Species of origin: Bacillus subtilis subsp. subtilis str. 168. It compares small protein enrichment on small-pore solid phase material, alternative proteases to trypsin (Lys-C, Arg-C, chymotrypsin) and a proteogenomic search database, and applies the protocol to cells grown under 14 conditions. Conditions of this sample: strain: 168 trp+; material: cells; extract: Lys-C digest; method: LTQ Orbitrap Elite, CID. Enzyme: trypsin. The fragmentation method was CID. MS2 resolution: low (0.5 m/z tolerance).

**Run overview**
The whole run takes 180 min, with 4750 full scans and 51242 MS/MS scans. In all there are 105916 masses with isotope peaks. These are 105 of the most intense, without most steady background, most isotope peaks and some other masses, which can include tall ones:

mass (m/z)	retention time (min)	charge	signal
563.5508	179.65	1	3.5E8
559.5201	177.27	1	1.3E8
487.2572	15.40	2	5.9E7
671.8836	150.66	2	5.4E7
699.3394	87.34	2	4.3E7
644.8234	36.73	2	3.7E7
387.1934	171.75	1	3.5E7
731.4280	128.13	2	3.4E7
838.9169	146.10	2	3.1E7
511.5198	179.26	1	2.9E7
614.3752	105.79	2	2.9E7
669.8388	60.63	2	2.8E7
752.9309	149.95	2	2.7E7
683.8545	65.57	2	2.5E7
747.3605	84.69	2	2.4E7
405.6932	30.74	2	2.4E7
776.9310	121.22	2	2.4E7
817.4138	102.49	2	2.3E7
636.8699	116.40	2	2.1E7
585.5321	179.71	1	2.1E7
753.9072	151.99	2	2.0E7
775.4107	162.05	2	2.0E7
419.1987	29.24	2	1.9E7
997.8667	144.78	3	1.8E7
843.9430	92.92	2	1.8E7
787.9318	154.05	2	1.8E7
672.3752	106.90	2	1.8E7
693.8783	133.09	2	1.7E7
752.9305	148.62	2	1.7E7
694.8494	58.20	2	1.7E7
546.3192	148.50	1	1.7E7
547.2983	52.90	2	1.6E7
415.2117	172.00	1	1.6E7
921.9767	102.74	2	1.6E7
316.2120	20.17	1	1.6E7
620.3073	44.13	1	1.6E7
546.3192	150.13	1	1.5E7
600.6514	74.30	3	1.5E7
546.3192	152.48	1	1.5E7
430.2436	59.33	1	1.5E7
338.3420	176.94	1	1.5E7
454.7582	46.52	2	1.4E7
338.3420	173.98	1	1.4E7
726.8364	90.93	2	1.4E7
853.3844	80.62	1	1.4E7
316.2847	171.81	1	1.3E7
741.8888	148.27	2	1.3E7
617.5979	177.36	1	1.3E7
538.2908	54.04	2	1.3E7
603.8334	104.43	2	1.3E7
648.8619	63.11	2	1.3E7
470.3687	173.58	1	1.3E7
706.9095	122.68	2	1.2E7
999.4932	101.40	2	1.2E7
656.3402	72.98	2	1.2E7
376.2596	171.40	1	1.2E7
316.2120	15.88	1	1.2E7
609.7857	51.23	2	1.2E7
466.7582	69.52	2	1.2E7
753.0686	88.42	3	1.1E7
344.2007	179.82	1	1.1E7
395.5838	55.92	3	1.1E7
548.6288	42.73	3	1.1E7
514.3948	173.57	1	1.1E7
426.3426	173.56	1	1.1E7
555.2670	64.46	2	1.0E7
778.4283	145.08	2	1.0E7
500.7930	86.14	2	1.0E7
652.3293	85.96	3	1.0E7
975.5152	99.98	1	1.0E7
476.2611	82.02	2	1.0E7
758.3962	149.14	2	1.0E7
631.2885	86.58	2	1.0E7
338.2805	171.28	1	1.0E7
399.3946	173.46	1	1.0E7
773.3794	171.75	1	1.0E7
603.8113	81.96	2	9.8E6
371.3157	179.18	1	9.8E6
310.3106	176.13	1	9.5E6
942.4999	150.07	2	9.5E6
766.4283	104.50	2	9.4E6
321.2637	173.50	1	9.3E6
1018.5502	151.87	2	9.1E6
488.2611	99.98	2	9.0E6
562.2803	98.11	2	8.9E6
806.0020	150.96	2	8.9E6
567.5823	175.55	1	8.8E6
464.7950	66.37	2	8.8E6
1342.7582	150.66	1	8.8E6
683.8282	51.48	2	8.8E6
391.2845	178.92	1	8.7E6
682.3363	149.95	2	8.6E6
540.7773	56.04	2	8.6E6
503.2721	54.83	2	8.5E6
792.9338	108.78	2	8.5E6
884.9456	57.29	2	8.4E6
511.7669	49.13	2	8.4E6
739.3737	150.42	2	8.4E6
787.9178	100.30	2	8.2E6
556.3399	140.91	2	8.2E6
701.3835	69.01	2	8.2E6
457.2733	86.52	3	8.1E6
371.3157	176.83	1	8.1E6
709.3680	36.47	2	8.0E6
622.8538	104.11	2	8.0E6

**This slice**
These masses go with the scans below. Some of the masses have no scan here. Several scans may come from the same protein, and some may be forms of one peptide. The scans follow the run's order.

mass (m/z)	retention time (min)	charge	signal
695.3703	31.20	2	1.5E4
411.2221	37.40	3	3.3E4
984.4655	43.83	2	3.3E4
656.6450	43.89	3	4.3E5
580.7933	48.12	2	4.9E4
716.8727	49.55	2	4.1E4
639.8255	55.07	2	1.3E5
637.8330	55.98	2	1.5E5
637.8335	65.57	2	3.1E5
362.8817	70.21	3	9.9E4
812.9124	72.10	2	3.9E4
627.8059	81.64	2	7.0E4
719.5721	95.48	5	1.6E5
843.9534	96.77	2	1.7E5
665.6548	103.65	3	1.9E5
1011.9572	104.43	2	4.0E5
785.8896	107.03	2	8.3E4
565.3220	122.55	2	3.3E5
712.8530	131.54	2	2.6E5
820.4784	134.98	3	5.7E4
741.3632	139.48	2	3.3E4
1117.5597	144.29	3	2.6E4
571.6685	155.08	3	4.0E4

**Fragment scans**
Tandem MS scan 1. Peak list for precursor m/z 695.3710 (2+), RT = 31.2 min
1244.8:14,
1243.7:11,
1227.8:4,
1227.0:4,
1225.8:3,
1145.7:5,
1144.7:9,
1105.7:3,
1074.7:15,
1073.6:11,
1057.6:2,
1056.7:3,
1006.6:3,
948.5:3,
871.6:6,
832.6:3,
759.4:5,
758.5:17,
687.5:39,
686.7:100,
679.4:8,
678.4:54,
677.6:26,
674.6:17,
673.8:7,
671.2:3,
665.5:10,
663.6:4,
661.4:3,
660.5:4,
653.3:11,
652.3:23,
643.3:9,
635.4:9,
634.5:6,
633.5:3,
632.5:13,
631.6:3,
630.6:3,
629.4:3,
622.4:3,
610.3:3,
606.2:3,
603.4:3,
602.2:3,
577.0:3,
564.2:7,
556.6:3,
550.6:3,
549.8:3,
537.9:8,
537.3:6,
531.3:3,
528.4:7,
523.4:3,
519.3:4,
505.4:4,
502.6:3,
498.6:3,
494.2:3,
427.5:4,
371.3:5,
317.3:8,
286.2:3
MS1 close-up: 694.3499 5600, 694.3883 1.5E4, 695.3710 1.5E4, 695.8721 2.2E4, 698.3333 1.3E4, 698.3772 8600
Peptide: QRVSSAELSDAVK
Probability correct: 0.99
From: Redox-sensing transcriptional repressor Rex (rex, O05521)
Identified fragments:
- 686.7: p-H2O++
- 758.5: b7
- 1244.8: y12-NH3
- 632.5: y6
- 1073.6: b10
- 1243.7: b12
- 1144.7: b11
- 317.3: y3
- 871.6: b8
- 759.4: b7 isotope
- 1145.7: b11 isotope
- 519.3: y5
- 629.4: b6
- 1006.6: y10
- 631.6: y12++
- 1105.7: y11
- 1056.7: b10-NH3
- 1225.8: b12-H2O
- 633.5: y6 isotope
- 832.6: y8
- 1057.6: b10-NH3 isotope

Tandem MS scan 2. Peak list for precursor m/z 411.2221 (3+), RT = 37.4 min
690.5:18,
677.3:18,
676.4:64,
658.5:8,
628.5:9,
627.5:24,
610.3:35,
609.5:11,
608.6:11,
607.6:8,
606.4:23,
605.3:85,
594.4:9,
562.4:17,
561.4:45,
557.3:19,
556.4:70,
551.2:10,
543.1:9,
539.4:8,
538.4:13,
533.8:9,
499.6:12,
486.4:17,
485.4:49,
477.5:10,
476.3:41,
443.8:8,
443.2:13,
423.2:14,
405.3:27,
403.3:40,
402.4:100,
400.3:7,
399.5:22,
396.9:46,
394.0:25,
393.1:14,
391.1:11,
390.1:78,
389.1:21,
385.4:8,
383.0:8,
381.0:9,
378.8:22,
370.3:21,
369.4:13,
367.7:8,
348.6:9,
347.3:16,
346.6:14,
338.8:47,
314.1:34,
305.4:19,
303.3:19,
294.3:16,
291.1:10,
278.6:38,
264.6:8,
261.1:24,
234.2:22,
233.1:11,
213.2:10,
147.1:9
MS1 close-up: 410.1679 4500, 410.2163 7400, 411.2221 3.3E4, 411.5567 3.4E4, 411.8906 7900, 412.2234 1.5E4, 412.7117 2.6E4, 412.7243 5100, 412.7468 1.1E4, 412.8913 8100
Peptide: KLQDAAEELSK
Probability correct: 0.99
From: Lichenan-specific phosphotransferase enzyme IIA component (licA, P46319)
Identified fragments:
- 605.3: y5
- 556.4: b5
- 676.4: y6
- 485.4: b4
- 338.8: y6++
- 476.3: y4
- 278.6: b5++
- 314.1: b6++
- 627.5: b6
- 606.4: y5 isotope
- 378.8: b7++
- 234.2: y2
- 370.3: b3
- 303.3: y5++
- 557.3: b5 isotope
- 677.3: y6 isotope
- 486.4: b4 isotope
- 347.3: y3
- 538.4: b5-H2O
- 477.5: y4 isotope
- 147.1: y1
- 628.5: b6 isotope
- 658.5: y6-H2O

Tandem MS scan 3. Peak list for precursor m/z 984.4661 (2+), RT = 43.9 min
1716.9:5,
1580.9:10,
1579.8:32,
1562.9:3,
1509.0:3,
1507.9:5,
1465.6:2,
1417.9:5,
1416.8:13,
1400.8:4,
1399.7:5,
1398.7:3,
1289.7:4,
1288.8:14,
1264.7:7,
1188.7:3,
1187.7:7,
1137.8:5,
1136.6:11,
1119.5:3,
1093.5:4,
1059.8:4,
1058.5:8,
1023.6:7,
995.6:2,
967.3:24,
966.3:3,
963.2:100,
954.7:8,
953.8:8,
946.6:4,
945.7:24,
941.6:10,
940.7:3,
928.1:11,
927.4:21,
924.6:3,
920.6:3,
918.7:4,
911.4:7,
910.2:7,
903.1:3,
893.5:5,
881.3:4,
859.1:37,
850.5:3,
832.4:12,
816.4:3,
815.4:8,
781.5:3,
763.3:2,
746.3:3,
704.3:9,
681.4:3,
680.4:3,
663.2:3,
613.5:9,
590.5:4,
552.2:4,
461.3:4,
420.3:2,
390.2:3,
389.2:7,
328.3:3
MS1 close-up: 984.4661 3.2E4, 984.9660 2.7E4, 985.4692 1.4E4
Peptide: (carb)-AHHYQTELIQNEAGGEK
Probability correct: 0.80
From: Lichenan-specific phosphotransferase enzyme IIA component (licA, P46319), if the peptide is right
Identified fragments:
- 859.1: y15++
- 1579.8: y14
- 945.7: y9
- 927.4: y16++ or y9-H2O
- 1288.8: y12
- 1416.8: y13
- 832.4: y8
- 1136.6: b9
- 1580.9: y14 isotope
- 704.3: y7
- 1058.5: y10
- 815.4: y8-NH3
- 1023.6: b8
- 389.2: b3
- 1264.7: b10
- 1187.7: y11
- 1507.9: b12
- 1417.9: y13 isotope
- 893.5: b7-NH3
- 1399.7: y13-NH3
- 1716.9: y15
- 1137.8: b9 isotope
- 946.6: y9 isotope
- 1289.7: y12 isotope
- 461.3: y5
- 1400.8: y13-NH3 isotope
- 552.2: b4
- 816.4: y8-NH3 isotope
- 1562.9: y14-NH3
- 390.2: y4
- 663.2: b5-NH3
- 1188.7: y11 isotope
- 1398.7: y13-H2O
- 680.4: b5
- 1509.0: b12 isotope
- 763.3: b6-H2O

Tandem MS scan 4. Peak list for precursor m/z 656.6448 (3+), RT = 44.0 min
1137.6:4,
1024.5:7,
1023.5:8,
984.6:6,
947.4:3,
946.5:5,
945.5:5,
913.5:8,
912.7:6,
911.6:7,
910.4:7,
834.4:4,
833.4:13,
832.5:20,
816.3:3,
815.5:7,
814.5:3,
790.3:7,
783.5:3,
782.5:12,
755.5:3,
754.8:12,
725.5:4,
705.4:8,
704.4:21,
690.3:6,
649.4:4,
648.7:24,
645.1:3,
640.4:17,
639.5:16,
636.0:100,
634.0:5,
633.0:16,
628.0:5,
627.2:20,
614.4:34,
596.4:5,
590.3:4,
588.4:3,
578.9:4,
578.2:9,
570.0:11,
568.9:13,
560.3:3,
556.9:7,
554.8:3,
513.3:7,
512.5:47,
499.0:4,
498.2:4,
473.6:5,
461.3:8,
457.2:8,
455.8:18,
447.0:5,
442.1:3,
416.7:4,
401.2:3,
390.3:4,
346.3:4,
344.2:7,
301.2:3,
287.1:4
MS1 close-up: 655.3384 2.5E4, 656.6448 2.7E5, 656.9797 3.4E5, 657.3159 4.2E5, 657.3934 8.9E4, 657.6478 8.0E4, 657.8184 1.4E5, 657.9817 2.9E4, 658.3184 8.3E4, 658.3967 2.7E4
Peptide: (carb)-AHHYQTELIQNEAGGEK
Probability correct: 0.45
From: Lichenan-specific phosphotransferase enzyme IIA component (licA, P46319), if the peptide is right
Identified fragments:
- 636.0: y12-H2O++
- 512.5: b8++
- 704.4: y7
- 832.5: y8
- 455.8: b7++
- 633.0: b10++
- 568.9: b9++
- 833.4: y8 isotope
- 754.8: b12++
- 1023.5: b8
- 705.4: y7 isotope
- 461.3: y5
- 910.4: b7
- 945.5: y9
- 390.3: y4
- 590.3: y6
- 645.1: y12++

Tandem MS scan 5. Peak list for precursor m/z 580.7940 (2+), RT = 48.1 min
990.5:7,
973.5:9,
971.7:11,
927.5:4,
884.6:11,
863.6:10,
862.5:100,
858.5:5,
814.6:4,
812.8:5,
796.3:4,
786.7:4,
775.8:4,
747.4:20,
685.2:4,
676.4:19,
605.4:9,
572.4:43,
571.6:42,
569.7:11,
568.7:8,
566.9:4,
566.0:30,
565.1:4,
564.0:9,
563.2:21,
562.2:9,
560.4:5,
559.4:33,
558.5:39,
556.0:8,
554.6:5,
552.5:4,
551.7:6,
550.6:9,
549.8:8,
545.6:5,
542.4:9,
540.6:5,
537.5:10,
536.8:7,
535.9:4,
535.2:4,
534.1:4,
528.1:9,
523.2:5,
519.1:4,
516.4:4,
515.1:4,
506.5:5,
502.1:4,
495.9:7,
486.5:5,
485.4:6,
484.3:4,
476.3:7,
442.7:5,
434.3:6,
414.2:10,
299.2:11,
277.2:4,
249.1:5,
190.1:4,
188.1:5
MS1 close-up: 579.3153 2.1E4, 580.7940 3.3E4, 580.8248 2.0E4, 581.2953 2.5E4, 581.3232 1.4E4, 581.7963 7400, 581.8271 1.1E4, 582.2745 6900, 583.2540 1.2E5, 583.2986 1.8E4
Against scan 2, this peptide measures about 71.07 Da lighter. Shared peaks include scan 2's y4, y5 and y6. Moved by the same mass: scan 2's b3 to 299.2 (b2 here), b4 to 414.2 (b3 here), b5 to 485.4 (b4 here).
Peptide: (cam)-LQDAAEELSK
Probability correct: 0.85
From: Lichenan-specific phosphotransferase enzyme IIA component (licA, P46319)
Identified fragments:
- 862.5: y8
- 571.6: p-H2O++
- 747.4: y7
- 676.4: y6
- 299.2: b2
- 863.6: y8 isotope
- 414.2: b3
- 605.4: y5
- 973.5: y9-NH3
- 990.5: y9
- 476.3: y4
- 495.9: y9++
- 485.4: b4
- 796.3: b7-H2O
- 927.5: b8

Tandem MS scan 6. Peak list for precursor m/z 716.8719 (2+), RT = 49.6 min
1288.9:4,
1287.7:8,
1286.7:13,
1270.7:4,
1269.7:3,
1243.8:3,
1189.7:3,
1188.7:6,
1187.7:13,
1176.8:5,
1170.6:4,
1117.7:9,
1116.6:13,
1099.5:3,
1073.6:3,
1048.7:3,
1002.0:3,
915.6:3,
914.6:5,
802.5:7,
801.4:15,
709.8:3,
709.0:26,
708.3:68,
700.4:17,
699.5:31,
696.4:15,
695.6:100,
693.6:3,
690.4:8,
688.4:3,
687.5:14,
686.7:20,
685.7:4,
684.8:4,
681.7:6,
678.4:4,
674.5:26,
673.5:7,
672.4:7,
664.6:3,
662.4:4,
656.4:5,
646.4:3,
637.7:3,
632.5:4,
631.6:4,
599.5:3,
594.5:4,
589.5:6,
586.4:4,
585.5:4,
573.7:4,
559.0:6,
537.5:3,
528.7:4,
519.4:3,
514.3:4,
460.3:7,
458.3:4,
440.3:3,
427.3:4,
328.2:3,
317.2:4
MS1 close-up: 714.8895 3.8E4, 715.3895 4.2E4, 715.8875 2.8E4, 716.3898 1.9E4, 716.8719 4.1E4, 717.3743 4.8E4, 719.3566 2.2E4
Relative to scan 1, the neutral mass is about 43.00 Da heavier. Recurring here: that scan's y5 and y6. Shifted by that mass: scan 1's b6 to 672.4, b7 to 801.4, b8 to 914.6, b10 to 1116.6, b11 to 1187.7.
Peptide: (carb)-QRVSSAELSDAVK
Probability correct: 0.90
From: Redox-sensing transcriptional repressor Rex (rex, O05521)
Identified fragments:
- 708.3: p-H2O++
- 801.4: b7
- 1187.7: b11
- 1286.7: b12
- 1116.6: b10
- 1117.7: b10 isotope
- 1287.7: b12 isotope
- 802.5: b7 isotope
- 672.4: b6
- 460.3: y9++
- 1188.7: b11 isotope
- 914.6: b8
- 514.3: b4
- 427.3: b3
- 632.5: y6
- 1170.6: b11-NH3
- 519.4: y5
- 1269.7: b12-NH3
- 328.2: b2
- 915.6: b8 isotope
- 1243.8: y12-H2O
- 1099.5: b10-NH3

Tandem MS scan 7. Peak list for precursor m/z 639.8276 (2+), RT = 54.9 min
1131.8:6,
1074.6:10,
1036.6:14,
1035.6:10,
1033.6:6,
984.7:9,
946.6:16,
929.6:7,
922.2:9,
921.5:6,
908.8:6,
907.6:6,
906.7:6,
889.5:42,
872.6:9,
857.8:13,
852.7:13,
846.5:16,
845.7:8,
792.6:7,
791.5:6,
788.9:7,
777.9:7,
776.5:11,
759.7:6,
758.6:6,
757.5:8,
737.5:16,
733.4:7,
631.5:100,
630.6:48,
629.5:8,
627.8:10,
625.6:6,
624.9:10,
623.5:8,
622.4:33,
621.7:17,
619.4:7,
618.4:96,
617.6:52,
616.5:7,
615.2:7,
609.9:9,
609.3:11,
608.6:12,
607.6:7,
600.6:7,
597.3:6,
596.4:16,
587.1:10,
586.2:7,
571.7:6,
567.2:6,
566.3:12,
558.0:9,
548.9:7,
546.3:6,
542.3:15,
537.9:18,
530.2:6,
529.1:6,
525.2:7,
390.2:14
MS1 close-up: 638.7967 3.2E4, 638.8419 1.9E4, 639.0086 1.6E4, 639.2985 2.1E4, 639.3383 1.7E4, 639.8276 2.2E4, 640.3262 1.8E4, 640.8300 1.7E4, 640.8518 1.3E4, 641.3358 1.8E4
Peptide: (carb)-RVQDSFIGKGE
Probability correct: 0.70
From: NAD kinase 1 (ppnKA, O31612), if the peptide is right
Identified fragments:
- 630.6: p-H2O++
- 889.5: b7
- 537.9: b9++
- 946.6: b8
- 737.5: y7
- 542.3: b4
- 390.2: y4
- 852.7: y8
- 776.5: b6
- 1074.6: b9
- 872.6: b7-NH3
- 629.5: b5
- 525.2: b4-NH3
- 929.6: b8-NH3
- 1131.8: b10

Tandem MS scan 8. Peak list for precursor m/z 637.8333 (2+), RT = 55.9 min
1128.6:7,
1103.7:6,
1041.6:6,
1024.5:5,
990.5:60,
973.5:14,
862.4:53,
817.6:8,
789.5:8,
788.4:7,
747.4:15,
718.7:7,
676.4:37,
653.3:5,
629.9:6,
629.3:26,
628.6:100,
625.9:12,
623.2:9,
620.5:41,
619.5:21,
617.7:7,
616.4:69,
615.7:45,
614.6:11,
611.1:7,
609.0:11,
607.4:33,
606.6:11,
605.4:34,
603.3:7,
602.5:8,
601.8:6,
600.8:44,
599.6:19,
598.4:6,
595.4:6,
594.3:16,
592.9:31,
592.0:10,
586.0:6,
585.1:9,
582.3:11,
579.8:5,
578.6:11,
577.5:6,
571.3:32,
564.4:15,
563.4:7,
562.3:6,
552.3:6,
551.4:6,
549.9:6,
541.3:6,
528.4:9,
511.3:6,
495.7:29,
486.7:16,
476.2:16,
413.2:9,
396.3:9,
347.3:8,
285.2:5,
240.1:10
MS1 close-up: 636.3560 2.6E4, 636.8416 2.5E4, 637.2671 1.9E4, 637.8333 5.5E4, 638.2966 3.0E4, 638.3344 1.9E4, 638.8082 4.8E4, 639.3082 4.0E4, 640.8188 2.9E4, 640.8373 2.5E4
Against scan 2, this peptide measures about 43.01 Da heavier. Shared peaks include scan 2's y3, y4, y5 and y6. Moved by the same mass: scan 2's b3 to 413.2, b4 to 528.4.
Peptide: (carb)-KLQDAAEELSK
Probability correct: 0.60
Alternative assignments: K(carb)LQDAAEELSK, 0.30
From: Lichenan-specific phosphotransferase enzyme IIA component (licA, P46319)
Identified fragments for the first candidate:
- 628.6: p-H2O++
- 990.5: y9
- 862.4: y8
- 676.4: y6
- 605.4: y5
- 495.7: y9++
- 486.7: y9-H2O++
- 476.2: y4
- 747.4: y7
- 973.5: y9-NH3
- 582.3: b5-NH3
- 396.3: b3-NH3
- 413.2: b3
- 528.4: b4
- 347.3: y3
- 1128.6: b10
- 552.3: y10++
- 511.3: b4-NH3
- 1041.6: b9
- 1103.7: y10
- 653.3: b6-NH3
- 1024.5: b9-NH3
- 285.2: b2

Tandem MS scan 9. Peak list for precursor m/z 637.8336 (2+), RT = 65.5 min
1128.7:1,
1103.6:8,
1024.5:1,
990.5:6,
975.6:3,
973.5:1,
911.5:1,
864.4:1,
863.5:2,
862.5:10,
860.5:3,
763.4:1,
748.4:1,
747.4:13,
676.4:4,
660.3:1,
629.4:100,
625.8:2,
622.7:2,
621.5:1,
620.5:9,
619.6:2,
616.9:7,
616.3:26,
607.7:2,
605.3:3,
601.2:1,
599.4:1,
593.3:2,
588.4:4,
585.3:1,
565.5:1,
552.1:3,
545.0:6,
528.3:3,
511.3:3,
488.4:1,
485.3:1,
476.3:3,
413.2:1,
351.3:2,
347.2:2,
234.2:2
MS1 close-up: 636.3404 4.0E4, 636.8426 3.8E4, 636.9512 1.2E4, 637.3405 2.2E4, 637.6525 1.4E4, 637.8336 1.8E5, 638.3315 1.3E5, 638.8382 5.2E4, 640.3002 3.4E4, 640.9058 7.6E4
Relative to scan 2, this peptide measures about 43.01 Da heavier. The peaks in common include that scan's y2, y3, y4, y5 and y6. Moved by the same mass: scan 2's b4 to 528.3.
Peptide: (carb)-KLQDAAEELSK
Probability correct: 0.80
Alternative assignments: K(carb)LQDAAEELSK, 0.10
From: Lichenan-specific phosphotransferase enzyme IIA component (licA, P46319)
Identified fragments for the first candidate:
- 747.4: y7
- 862.5: y8
- 1103.6: y10
- 990.5: y9
- 588.4: y5-NH3
- 676.4: y6
- 605.3: y5
- 528.3: b4
- 511.3: b4-NH3
- 476.3: y4
- 347.2: y3
- 863.5: y8 isotope
- 234.2: y2
- 748.4: y7 isotope

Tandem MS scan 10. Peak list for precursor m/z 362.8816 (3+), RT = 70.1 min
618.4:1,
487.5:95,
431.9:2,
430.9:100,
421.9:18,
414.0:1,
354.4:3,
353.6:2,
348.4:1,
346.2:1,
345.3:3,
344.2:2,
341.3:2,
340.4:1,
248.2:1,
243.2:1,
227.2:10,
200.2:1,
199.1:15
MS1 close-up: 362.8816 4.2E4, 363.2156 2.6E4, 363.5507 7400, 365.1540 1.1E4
Peptide: ILELWREK
Probability correct: 0.80
From: Uncharacterized isochorismatase family protein YrdC (yrdC, O07081), if the peptide is right
Identified fragments:
- 430.9: y6++
- 487.5: y7++
- 421.9: y6-H2O++
- 199.1: a2
- 227.2: b2

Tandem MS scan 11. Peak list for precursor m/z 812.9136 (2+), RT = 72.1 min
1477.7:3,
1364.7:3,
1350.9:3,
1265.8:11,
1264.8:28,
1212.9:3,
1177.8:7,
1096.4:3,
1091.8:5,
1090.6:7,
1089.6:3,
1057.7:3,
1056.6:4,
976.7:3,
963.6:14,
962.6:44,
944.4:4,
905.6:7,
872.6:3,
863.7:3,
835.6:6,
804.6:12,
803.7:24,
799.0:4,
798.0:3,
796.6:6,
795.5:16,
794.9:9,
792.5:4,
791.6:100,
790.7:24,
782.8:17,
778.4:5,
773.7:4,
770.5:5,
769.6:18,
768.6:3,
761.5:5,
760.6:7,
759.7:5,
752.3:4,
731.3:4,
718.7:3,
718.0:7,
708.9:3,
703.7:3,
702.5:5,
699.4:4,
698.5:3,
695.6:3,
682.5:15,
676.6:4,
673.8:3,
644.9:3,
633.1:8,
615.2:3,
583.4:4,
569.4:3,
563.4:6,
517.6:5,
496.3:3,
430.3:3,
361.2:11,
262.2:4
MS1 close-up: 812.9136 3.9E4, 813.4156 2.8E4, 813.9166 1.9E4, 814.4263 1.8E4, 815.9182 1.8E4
Peptide: (carb)-FAVSSKGDQVSDTLK
Probability correct: 0.80
From: NAD kinase 1 (ppnKA, O31612), if the peptide is right
Identified fragments:
- 962.6: y9
- 1264.8: y12 or b12
- 803.7: p-H2O++
- 790.7: y7
- 682.5: y13++
- 361.2: b3 or y3
- 633.1: y12++ or b12++
- 905.6: y8
- 1090.6: y10
- 718.0: y14++
- 1177.8: y11
- 563.4: y5
- 835.6: b8
- 702.5: b7-H2O
- 1091.8: y10 isotope
- 944.4: y9-H2O
- 262.2: b2
- 430.3: b4-H2O

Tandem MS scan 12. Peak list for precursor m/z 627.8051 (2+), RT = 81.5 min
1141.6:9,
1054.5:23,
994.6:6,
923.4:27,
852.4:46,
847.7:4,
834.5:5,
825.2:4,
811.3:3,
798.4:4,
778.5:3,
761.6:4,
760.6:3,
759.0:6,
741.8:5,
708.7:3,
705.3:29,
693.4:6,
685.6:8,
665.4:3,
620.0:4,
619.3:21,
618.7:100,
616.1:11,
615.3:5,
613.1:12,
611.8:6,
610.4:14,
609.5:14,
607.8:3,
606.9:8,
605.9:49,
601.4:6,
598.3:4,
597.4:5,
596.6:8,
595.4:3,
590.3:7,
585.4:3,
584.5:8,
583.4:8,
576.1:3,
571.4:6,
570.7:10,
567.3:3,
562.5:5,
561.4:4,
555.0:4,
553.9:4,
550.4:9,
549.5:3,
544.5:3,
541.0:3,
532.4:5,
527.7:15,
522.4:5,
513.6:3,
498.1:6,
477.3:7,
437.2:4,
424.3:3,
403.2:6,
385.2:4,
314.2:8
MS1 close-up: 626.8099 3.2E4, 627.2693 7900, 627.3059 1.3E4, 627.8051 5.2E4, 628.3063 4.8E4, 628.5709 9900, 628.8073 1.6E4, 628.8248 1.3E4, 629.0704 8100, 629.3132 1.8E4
Peptide: ISMAFDINESK
Probability correct: 0.99
From: Redox-sensing transcriptional repressor Rex (rex, O05521)
Identified fragments:
- 618.7: p-H2O++
- 852.4: y7
- 705.3: y6
- 923.4: y8
- 1054.5: y9
- 527.7: y9++
- 1141.6: y10
- 550.4: b5
- 314.2: b3-H2O
- 477.3: y4
- 590.3: y5
- 403.2: b4
- 834.5: y7-H2O
- 385.2: b4-H2O
- 665.4: b6
- 778.5: b7

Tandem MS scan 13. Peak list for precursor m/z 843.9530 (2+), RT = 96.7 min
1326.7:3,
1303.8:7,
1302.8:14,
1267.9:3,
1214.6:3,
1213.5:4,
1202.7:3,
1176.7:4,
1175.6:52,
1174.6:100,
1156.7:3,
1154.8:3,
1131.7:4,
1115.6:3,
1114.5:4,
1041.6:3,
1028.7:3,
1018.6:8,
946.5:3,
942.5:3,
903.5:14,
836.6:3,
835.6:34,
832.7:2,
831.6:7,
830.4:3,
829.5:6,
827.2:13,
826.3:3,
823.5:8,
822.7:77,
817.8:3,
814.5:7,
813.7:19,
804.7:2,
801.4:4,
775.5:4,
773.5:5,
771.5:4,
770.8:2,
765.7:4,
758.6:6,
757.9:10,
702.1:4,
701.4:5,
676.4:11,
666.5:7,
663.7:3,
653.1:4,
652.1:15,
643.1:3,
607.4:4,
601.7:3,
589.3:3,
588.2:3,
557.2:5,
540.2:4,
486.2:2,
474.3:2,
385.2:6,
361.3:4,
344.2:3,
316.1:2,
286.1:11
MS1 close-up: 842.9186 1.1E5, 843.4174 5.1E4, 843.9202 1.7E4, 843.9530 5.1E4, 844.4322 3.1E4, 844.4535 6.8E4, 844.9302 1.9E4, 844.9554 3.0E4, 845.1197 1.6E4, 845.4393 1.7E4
Peptide: (carb)-EIVKPMDEEVIITK
Probability correct: 0.85
From: Uncharacterized isochorismatase family protein YrdC (yrdC, O07081)
Identified fragments:
- 1174.6: y10
- 1175.6: y10 isotope
- 652.1: y11++
- 1302.8: y11
- 286.1: b2
- 757.9: y13++
- 1303.8: y11 isotope
- 831.6: y7
- 385.2: b3
- 701.4: y12++
- 1213.5: b10
- 1114.5: b9
- 361.3: y3
- 1115.6: b9 isotope
- 1156.7: y10-H2O
- 1214.6: b10 isotope
- 1326.7: b11
- 946.5: y8
- 344.2: y3-NH3
- 832.7: y7 isotope
- 474.3: y4

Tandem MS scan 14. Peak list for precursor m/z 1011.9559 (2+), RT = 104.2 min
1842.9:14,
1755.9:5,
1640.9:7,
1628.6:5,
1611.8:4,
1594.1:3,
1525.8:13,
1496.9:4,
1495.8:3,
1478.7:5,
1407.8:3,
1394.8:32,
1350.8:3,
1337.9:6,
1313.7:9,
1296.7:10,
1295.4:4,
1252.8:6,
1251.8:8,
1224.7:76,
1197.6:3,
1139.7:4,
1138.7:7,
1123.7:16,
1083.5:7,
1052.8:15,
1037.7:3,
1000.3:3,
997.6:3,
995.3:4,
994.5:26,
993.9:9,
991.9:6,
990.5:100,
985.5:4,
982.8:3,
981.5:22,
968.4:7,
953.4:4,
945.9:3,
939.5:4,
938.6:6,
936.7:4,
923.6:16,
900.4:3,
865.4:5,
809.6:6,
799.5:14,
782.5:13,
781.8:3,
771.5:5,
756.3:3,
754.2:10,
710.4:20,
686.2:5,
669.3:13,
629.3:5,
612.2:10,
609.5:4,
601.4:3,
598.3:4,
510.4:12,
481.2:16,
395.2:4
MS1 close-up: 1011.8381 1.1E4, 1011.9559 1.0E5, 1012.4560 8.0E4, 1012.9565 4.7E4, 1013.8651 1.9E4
Peptide: not identified

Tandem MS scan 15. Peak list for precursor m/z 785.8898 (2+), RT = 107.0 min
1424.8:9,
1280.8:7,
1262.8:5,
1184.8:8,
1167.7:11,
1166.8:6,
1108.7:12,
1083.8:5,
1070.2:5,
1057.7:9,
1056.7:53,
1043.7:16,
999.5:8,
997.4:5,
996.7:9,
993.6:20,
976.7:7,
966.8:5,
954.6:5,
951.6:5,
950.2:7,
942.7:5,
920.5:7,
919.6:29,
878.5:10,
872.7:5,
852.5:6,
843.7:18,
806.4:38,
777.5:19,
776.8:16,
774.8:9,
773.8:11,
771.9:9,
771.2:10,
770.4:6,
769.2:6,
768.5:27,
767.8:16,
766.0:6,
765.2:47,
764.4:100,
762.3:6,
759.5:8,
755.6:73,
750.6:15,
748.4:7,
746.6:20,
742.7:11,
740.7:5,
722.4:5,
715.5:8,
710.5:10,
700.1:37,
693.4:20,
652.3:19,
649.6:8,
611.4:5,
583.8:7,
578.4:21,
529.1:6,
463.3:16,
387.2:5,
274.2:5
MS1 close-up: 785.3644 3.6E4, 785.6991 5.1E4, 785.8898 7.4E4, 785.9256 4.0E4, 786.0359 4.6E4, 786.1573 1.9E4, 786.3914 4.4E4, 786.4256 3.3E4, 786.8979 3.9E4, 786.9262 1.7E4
Peptide: (carb)-ETLQHLLDDTASGK
Probability correct: 0.85
From: Methionine import ATP-binding protein MetN (metN, O32169)
Identified fragments:
- 1056.7: y10
- 806.4: y8
- 700.1: y13++
- 919.6: y9
- 578.4: y6
- 993.6: b8
- 693.4: y7
- 652.3: b5
- 776.8: p-H2O++
- 463.3: y5
- 1108.7: b9
- 878.5: b7
- 1424.8: b13
- 1057.7: y10 isotope
- 1184.8: y11
- 649.6: y12++
- 748.4: b6-NH3
- 920.5: y9 isotope
- 529.1: y10++
- 387.2: b3
- 1262.8: b11-H2O

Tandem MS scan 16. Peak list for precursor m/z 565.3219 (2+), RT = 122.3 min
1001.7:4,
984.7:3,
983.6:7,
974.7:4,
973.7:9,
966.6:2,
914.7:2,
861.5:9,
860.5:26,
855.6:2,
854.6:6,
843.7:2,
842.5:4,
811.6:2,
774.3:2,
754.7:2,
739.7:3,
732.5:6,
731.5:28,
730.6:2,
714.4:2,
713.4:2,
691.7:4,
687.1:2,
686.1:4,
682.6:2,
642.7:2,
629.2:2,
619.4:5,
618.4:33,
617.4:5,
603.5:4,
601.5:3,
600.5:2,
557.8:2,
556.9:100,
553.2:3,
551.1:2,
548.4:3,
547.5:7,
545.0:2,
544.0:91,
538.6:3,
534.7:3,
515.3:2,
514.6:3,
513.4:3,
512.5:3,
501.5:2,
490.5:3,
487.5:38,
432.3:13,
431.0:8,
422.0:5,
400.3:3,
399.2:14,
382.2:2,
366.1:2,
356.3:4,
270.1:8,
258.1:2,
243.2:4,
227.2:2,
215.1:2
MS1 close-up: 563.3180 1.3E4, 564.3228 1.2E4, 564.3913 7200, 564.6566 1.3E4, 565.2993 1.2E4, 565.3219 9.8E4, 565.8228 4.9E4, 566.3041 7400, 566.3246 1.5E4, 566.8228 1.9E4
Peptide: (carb)-ILELWREK
Probability correct: 0.90
From: Uncharacterized isochorismatase family protein YrdC (yrdC, O07081)
Identified fragments:
- 487.5: y7++
- 618.4: y4
- 731.5: y5
- 860.5: y6
- 399.2: b3
- 432.3: y3
- 861.5: y6 isotope
- 973.7: y7
- 983.6: b7
- 732.5: y5 isotope
- 854.6: b6
- 619.4: y4 isotope
- 842.5: y6-H2O
- 974.7: y7 isotope
- 400.3: b3 isotope
- 512.5: b4
- 984.7: b7 isotope
- 601.5: y4-NH3
- 843.7: y6-H2O isotope
- 600.5: y4-H2O
- 966.6: b7-NH3
- 713.4: y5-H2O
- 855.6: b6 isotope

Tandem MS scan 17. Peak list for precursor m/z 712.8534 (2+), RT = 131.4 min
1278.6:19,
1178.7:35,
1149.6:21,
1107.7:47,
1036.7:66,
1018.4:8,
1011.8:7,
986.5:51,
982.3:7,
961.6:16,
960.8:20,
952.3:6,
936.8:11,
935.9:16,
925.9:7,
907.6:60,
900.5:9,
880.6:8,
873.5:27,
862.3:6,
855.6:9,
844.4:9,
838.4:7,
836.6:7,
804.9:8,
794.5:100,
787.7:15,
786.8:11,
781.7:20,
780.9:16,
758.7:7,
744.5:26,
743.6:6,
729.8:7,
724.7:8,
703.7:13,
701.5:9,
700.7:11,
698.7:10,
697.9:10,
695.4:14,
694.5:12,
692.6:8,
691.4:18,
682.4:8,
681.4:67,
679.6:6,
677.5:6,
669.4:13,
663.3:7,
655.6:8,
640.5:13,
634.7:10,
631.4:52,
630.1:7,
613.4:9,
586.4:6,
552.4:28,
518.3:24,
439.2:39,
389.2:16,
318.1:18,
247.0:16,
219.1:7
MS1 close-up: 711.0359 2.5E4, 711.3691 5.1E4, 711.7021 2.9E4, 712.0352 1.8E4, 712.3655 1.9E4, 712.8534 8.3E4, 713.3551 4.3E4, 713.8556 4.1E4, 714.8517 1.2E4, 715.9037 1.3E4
Peptide: DMAAEIIELYEK
Probability correct: 0.99
From: Lichenan-specific phosphotransferase enzyme IIA component (licA, P46319)
Identified fragments:
- 794.5: y6
- 681.4: y5
- 1036.7: y8
- 907.6: y7
- 631.4: b6
- 986.5: b9
- 1107.7: y9
- 439.2: y3
- 1178.7: y10
- 552.4: y4
- 873.5: b8
- 744.5: b7
- 518.3: b5
- 1149.6: b10
- 1278.6: b11
- 318.1: b3
- 247.0: b2
- 389.2: b4
- 703.7: p-H2O++
- 613.4: b6-H2O
- 655.6: y11++
- 682.4: y5 isotope
- 219.1: a2
- 663.3: y5-H2O

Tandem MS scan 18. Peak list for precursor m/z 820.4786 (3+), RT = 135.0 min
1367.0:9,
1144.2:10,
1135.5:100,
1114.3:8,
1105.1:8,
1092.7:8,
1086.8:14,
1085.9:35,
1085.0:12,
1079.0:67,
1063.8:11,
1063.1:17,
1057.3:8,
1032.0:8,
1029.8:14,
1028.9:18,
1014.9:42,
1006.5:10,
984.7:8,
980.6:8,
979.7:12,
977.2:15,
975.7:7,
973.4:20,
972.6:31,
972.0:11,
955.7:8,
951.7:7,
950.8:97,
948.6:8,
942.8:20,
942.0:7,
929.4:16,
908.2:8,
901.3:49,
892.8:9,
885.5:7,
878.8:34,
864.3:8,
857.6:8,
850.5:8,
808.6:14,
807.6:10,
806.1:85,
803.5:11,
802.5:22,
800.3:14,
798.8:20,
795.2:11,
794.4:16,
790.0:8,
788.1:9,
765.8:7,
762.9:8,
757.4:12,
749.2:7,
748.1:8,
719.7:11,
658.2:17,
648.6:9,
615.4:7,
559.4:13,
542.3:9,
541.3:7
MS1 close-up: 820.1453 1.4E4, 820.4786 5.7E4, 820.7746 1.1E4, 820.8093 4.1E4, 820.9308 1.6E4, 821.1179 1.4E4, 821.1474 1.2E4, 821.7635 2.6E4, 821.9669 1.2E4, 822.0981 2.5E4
Peptide: no reliable match

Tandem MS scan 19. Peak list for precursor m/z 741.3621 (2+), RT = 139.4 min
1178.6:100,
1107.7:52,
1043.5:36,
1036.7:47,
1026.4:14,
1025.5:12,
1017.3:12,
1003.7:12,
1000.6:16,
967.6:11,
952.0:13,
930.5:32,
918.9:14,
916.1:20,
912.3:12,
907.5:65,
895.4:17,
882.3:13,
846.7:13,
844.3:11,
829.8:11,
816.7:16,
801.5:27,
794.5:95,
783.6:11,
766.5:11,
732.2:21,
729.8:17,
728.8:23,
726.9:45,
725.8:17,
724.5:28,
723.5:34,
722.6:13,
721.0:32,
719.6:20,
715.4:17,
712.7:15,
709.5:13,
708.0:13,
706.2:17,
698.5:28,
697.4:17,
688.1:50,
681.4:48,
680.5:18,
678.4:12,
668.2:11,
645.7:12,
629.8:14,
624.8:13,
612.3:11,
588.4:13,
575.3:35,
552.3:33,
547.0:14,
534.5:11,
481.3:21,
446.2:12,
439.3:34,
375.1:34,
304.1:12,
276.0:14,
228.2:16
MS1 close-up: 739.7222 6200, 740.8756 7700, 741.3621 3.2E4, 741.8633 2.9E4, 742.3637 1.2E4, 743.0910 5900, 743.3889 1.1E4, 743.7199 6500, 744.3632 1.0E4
Against scan 17, this peptide measures about 57.02 Da heavier. Recurring here: scan 17's y3, y4, y5, y6, y7, y8, y9 and y10. Moved by the same mass: scan 17's b2 to 304.1, b3 to 375.1, b4 to 446.2, b5 to 575.3, b7 to 801.5.
Peptide: (cam)-DMAAEIIELYEK
Probability correct: 0.70
From: Lichenan-specific phosphotransferase enzyme IIA component (licA, P46319), if the peptide is right
Identified fragments:
- 1178.6: y10
- 794.5: y6
- 907.5: y7
- 1107.7: y9
- 681.4: y5
- 1036.7: y8
- 1043.5: b9
- 575.3: b5
- 439.3: y3
- 375.1: b3
- 552.3: y4
- 930.5: b8
- 801.5: b7
- 304.1: b2
- 446.2: b4
- 1025.5: b9-H2O

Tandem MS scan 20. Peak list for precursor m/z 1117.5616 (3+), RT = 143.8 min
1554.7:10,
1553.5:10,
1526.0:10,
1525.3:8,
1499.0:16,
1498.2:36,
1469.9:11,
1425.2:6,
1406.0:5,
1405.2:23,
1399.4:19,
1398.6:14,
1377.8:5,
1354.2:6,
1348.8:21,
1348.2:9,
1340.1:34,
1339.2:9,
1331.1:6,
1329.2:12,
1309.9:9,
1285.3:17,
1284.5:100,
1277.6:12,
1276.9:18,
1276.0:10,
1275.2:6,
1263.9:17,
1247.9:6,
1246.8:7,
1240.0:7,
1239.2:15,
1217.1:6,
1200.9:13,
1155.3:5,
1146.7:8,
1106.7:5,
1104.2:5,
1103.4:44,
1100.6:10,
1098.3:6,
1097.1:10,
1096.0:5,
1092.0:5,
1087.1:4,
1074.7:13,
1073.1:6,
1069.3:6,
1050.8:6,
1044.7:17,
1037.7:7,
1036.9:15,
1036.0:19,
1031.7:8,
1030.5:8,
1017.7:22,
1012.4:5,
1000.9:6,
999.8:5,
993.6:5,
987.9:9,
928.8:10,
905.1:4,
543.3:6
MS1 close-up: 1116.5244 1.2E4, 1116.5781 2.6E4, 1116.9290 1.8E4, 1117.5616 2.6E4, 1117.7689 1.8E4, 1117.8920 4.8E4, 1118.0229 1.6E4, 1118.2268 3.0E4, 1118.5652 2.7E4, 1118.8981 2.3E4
Peptide: (carb)-SLLGEIQPLEGSVERGEHIYTGYFEQEVK
Probability correct: 0.30
From: Uncharacterized ABC transporter ATP-binding protein YfmM (yfmM, O34512), if the peptide is right
Identified fragments:
- 1284.5: y22++
- 1498.2: y26++
- 1405.2: y24++
- 1044.7: b19++
- 1277.6: b23-H2O++
- 1100.6: y9
- 928.8: y15++
- 1553.5: b27++
- 987.9: b18++
- 1339.2: y23-H2O++
- 1348.2: y23++
- 1275.2: y22-H2O++
- 543.3: b5

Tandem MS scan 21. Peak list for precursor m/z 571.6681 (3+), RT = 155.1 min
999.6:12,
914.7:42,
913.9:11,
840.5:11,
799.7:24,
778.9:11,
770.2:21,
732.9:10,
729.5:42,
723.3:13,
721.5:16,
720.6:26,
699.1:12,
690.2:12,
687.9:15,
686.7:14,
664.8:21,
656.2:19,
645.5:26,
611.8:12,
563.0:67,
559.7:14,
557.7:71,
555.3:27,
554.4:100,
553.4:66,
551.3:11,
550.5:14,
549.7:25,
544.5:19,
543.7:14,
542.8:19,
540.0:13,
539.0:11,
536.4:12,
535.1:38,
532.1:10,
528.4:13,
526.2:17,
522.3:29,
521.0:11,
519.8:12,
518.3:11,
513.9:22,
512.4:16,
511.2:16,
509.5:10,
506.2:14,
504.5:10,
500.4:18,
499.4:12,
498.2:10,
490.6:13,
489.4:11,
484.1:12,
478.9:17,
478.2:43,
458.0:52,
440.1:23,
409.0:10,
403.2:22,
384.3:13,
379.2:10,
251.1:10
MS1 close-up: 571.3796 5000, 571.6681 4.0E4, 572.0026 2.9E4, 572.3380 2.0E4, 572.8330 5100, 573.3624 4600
Peptide: (carb)-LVETLAERIAGTVLGK
Probability correct: 0.85
From: Dihydroneopterin aldolase (folB, P28823)
Identified fragments:
- 557.7: y11++
- 458.0: y9++
- 478.2: b8++
- 729.5: y14++
- 914.7: y9
- 535.1: b9++
- 645.5: y7
- 799.7: b7
- 500.4: y5-NH3
- 499.4: y5-H2O
- 699.1: b13++

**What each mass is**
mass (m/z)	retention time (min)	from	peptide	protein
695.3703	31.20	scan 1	QRVSSAELSDAVK	rex
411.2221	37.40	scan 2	KLQDAAEELSK	licA
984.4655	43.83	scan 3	(carb)-AHHYQTELIQNEAGGEK (uncertain)	licA, if the peptide is right
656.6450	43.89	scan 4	(carb)-AHHYQTELIQNEAGGEK (only a guess)	licA, if the peptide is right
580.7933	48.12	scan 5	(cam)-LQDAAEELSK	licA
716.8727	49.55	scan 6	(carb)-QRVSSAELSDAVK	rex
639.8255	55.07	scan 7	(carb)-RVQDSFIGKGE (uncertain)	ppnKA, if the peptide is right
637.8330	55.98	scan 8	(carb)-KLQDAAEELSK (site uncertain)	licA
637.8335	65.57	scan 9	(carb)-KLQDAAEELSK (site uncertain)	licA
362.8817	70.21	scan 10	ILELWREK (uncertain)	yrdC, if the peptide is right
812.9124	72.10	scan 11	(carb)-FAVSSKGDQVSDTLK (uncertain)	ppnKA, if the peptide is right
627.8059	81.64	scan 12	ISMAFDINESK	rex
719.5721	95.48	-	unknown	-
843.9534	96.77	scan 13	(carb)-EIVKPMDEEVIITK	yrdC
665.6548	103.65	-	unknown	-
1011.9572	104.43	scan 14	unknown	-
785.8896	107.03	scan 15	(carb)-ETLQHLLDDTASGK	metN
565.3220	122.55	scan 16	(carb)-ILELWREK	yrdC
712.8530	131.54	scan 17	DMAAEIIELYEK	licA
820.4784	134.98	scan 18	unknown	-
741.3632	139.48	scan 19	(cam)-DMAAEIIELYEK (uncertain)	licA, if the peptide is right
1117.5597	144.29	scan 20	(carb)-SLLGEIQPLEGSVERGEHIYTGYFEQEVK (only a guess)	yfmM, if the peptide is right
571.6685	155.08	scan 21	(carb)-LVETLAERIAGTVLGK	folB

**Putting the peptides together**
- Scans 1, 6 and 12: 2 peptides of Redox-sensing transcriptional repressor Rex (rex, O05521). These scans cover residues 32-44 and 113-123 of its 215 residues.
- Scans 2, 5, 8, 9 and 17: 3 peptides of Lichenan-specific phosphotransferase enzyme IIA component (licA, P46319). These scans cover residues 41-51 and 90-101 of its 110 residues. Scans 3, 4 and 19 may belong here too.
- Scans 13 and 16: 2 peptides of Uncharacterized isochorismatase family protein YrdC (yrdC, O07081). These scans cover residues 36-43 and 72-85 of its 187 residues. Scan 10 may belong here too.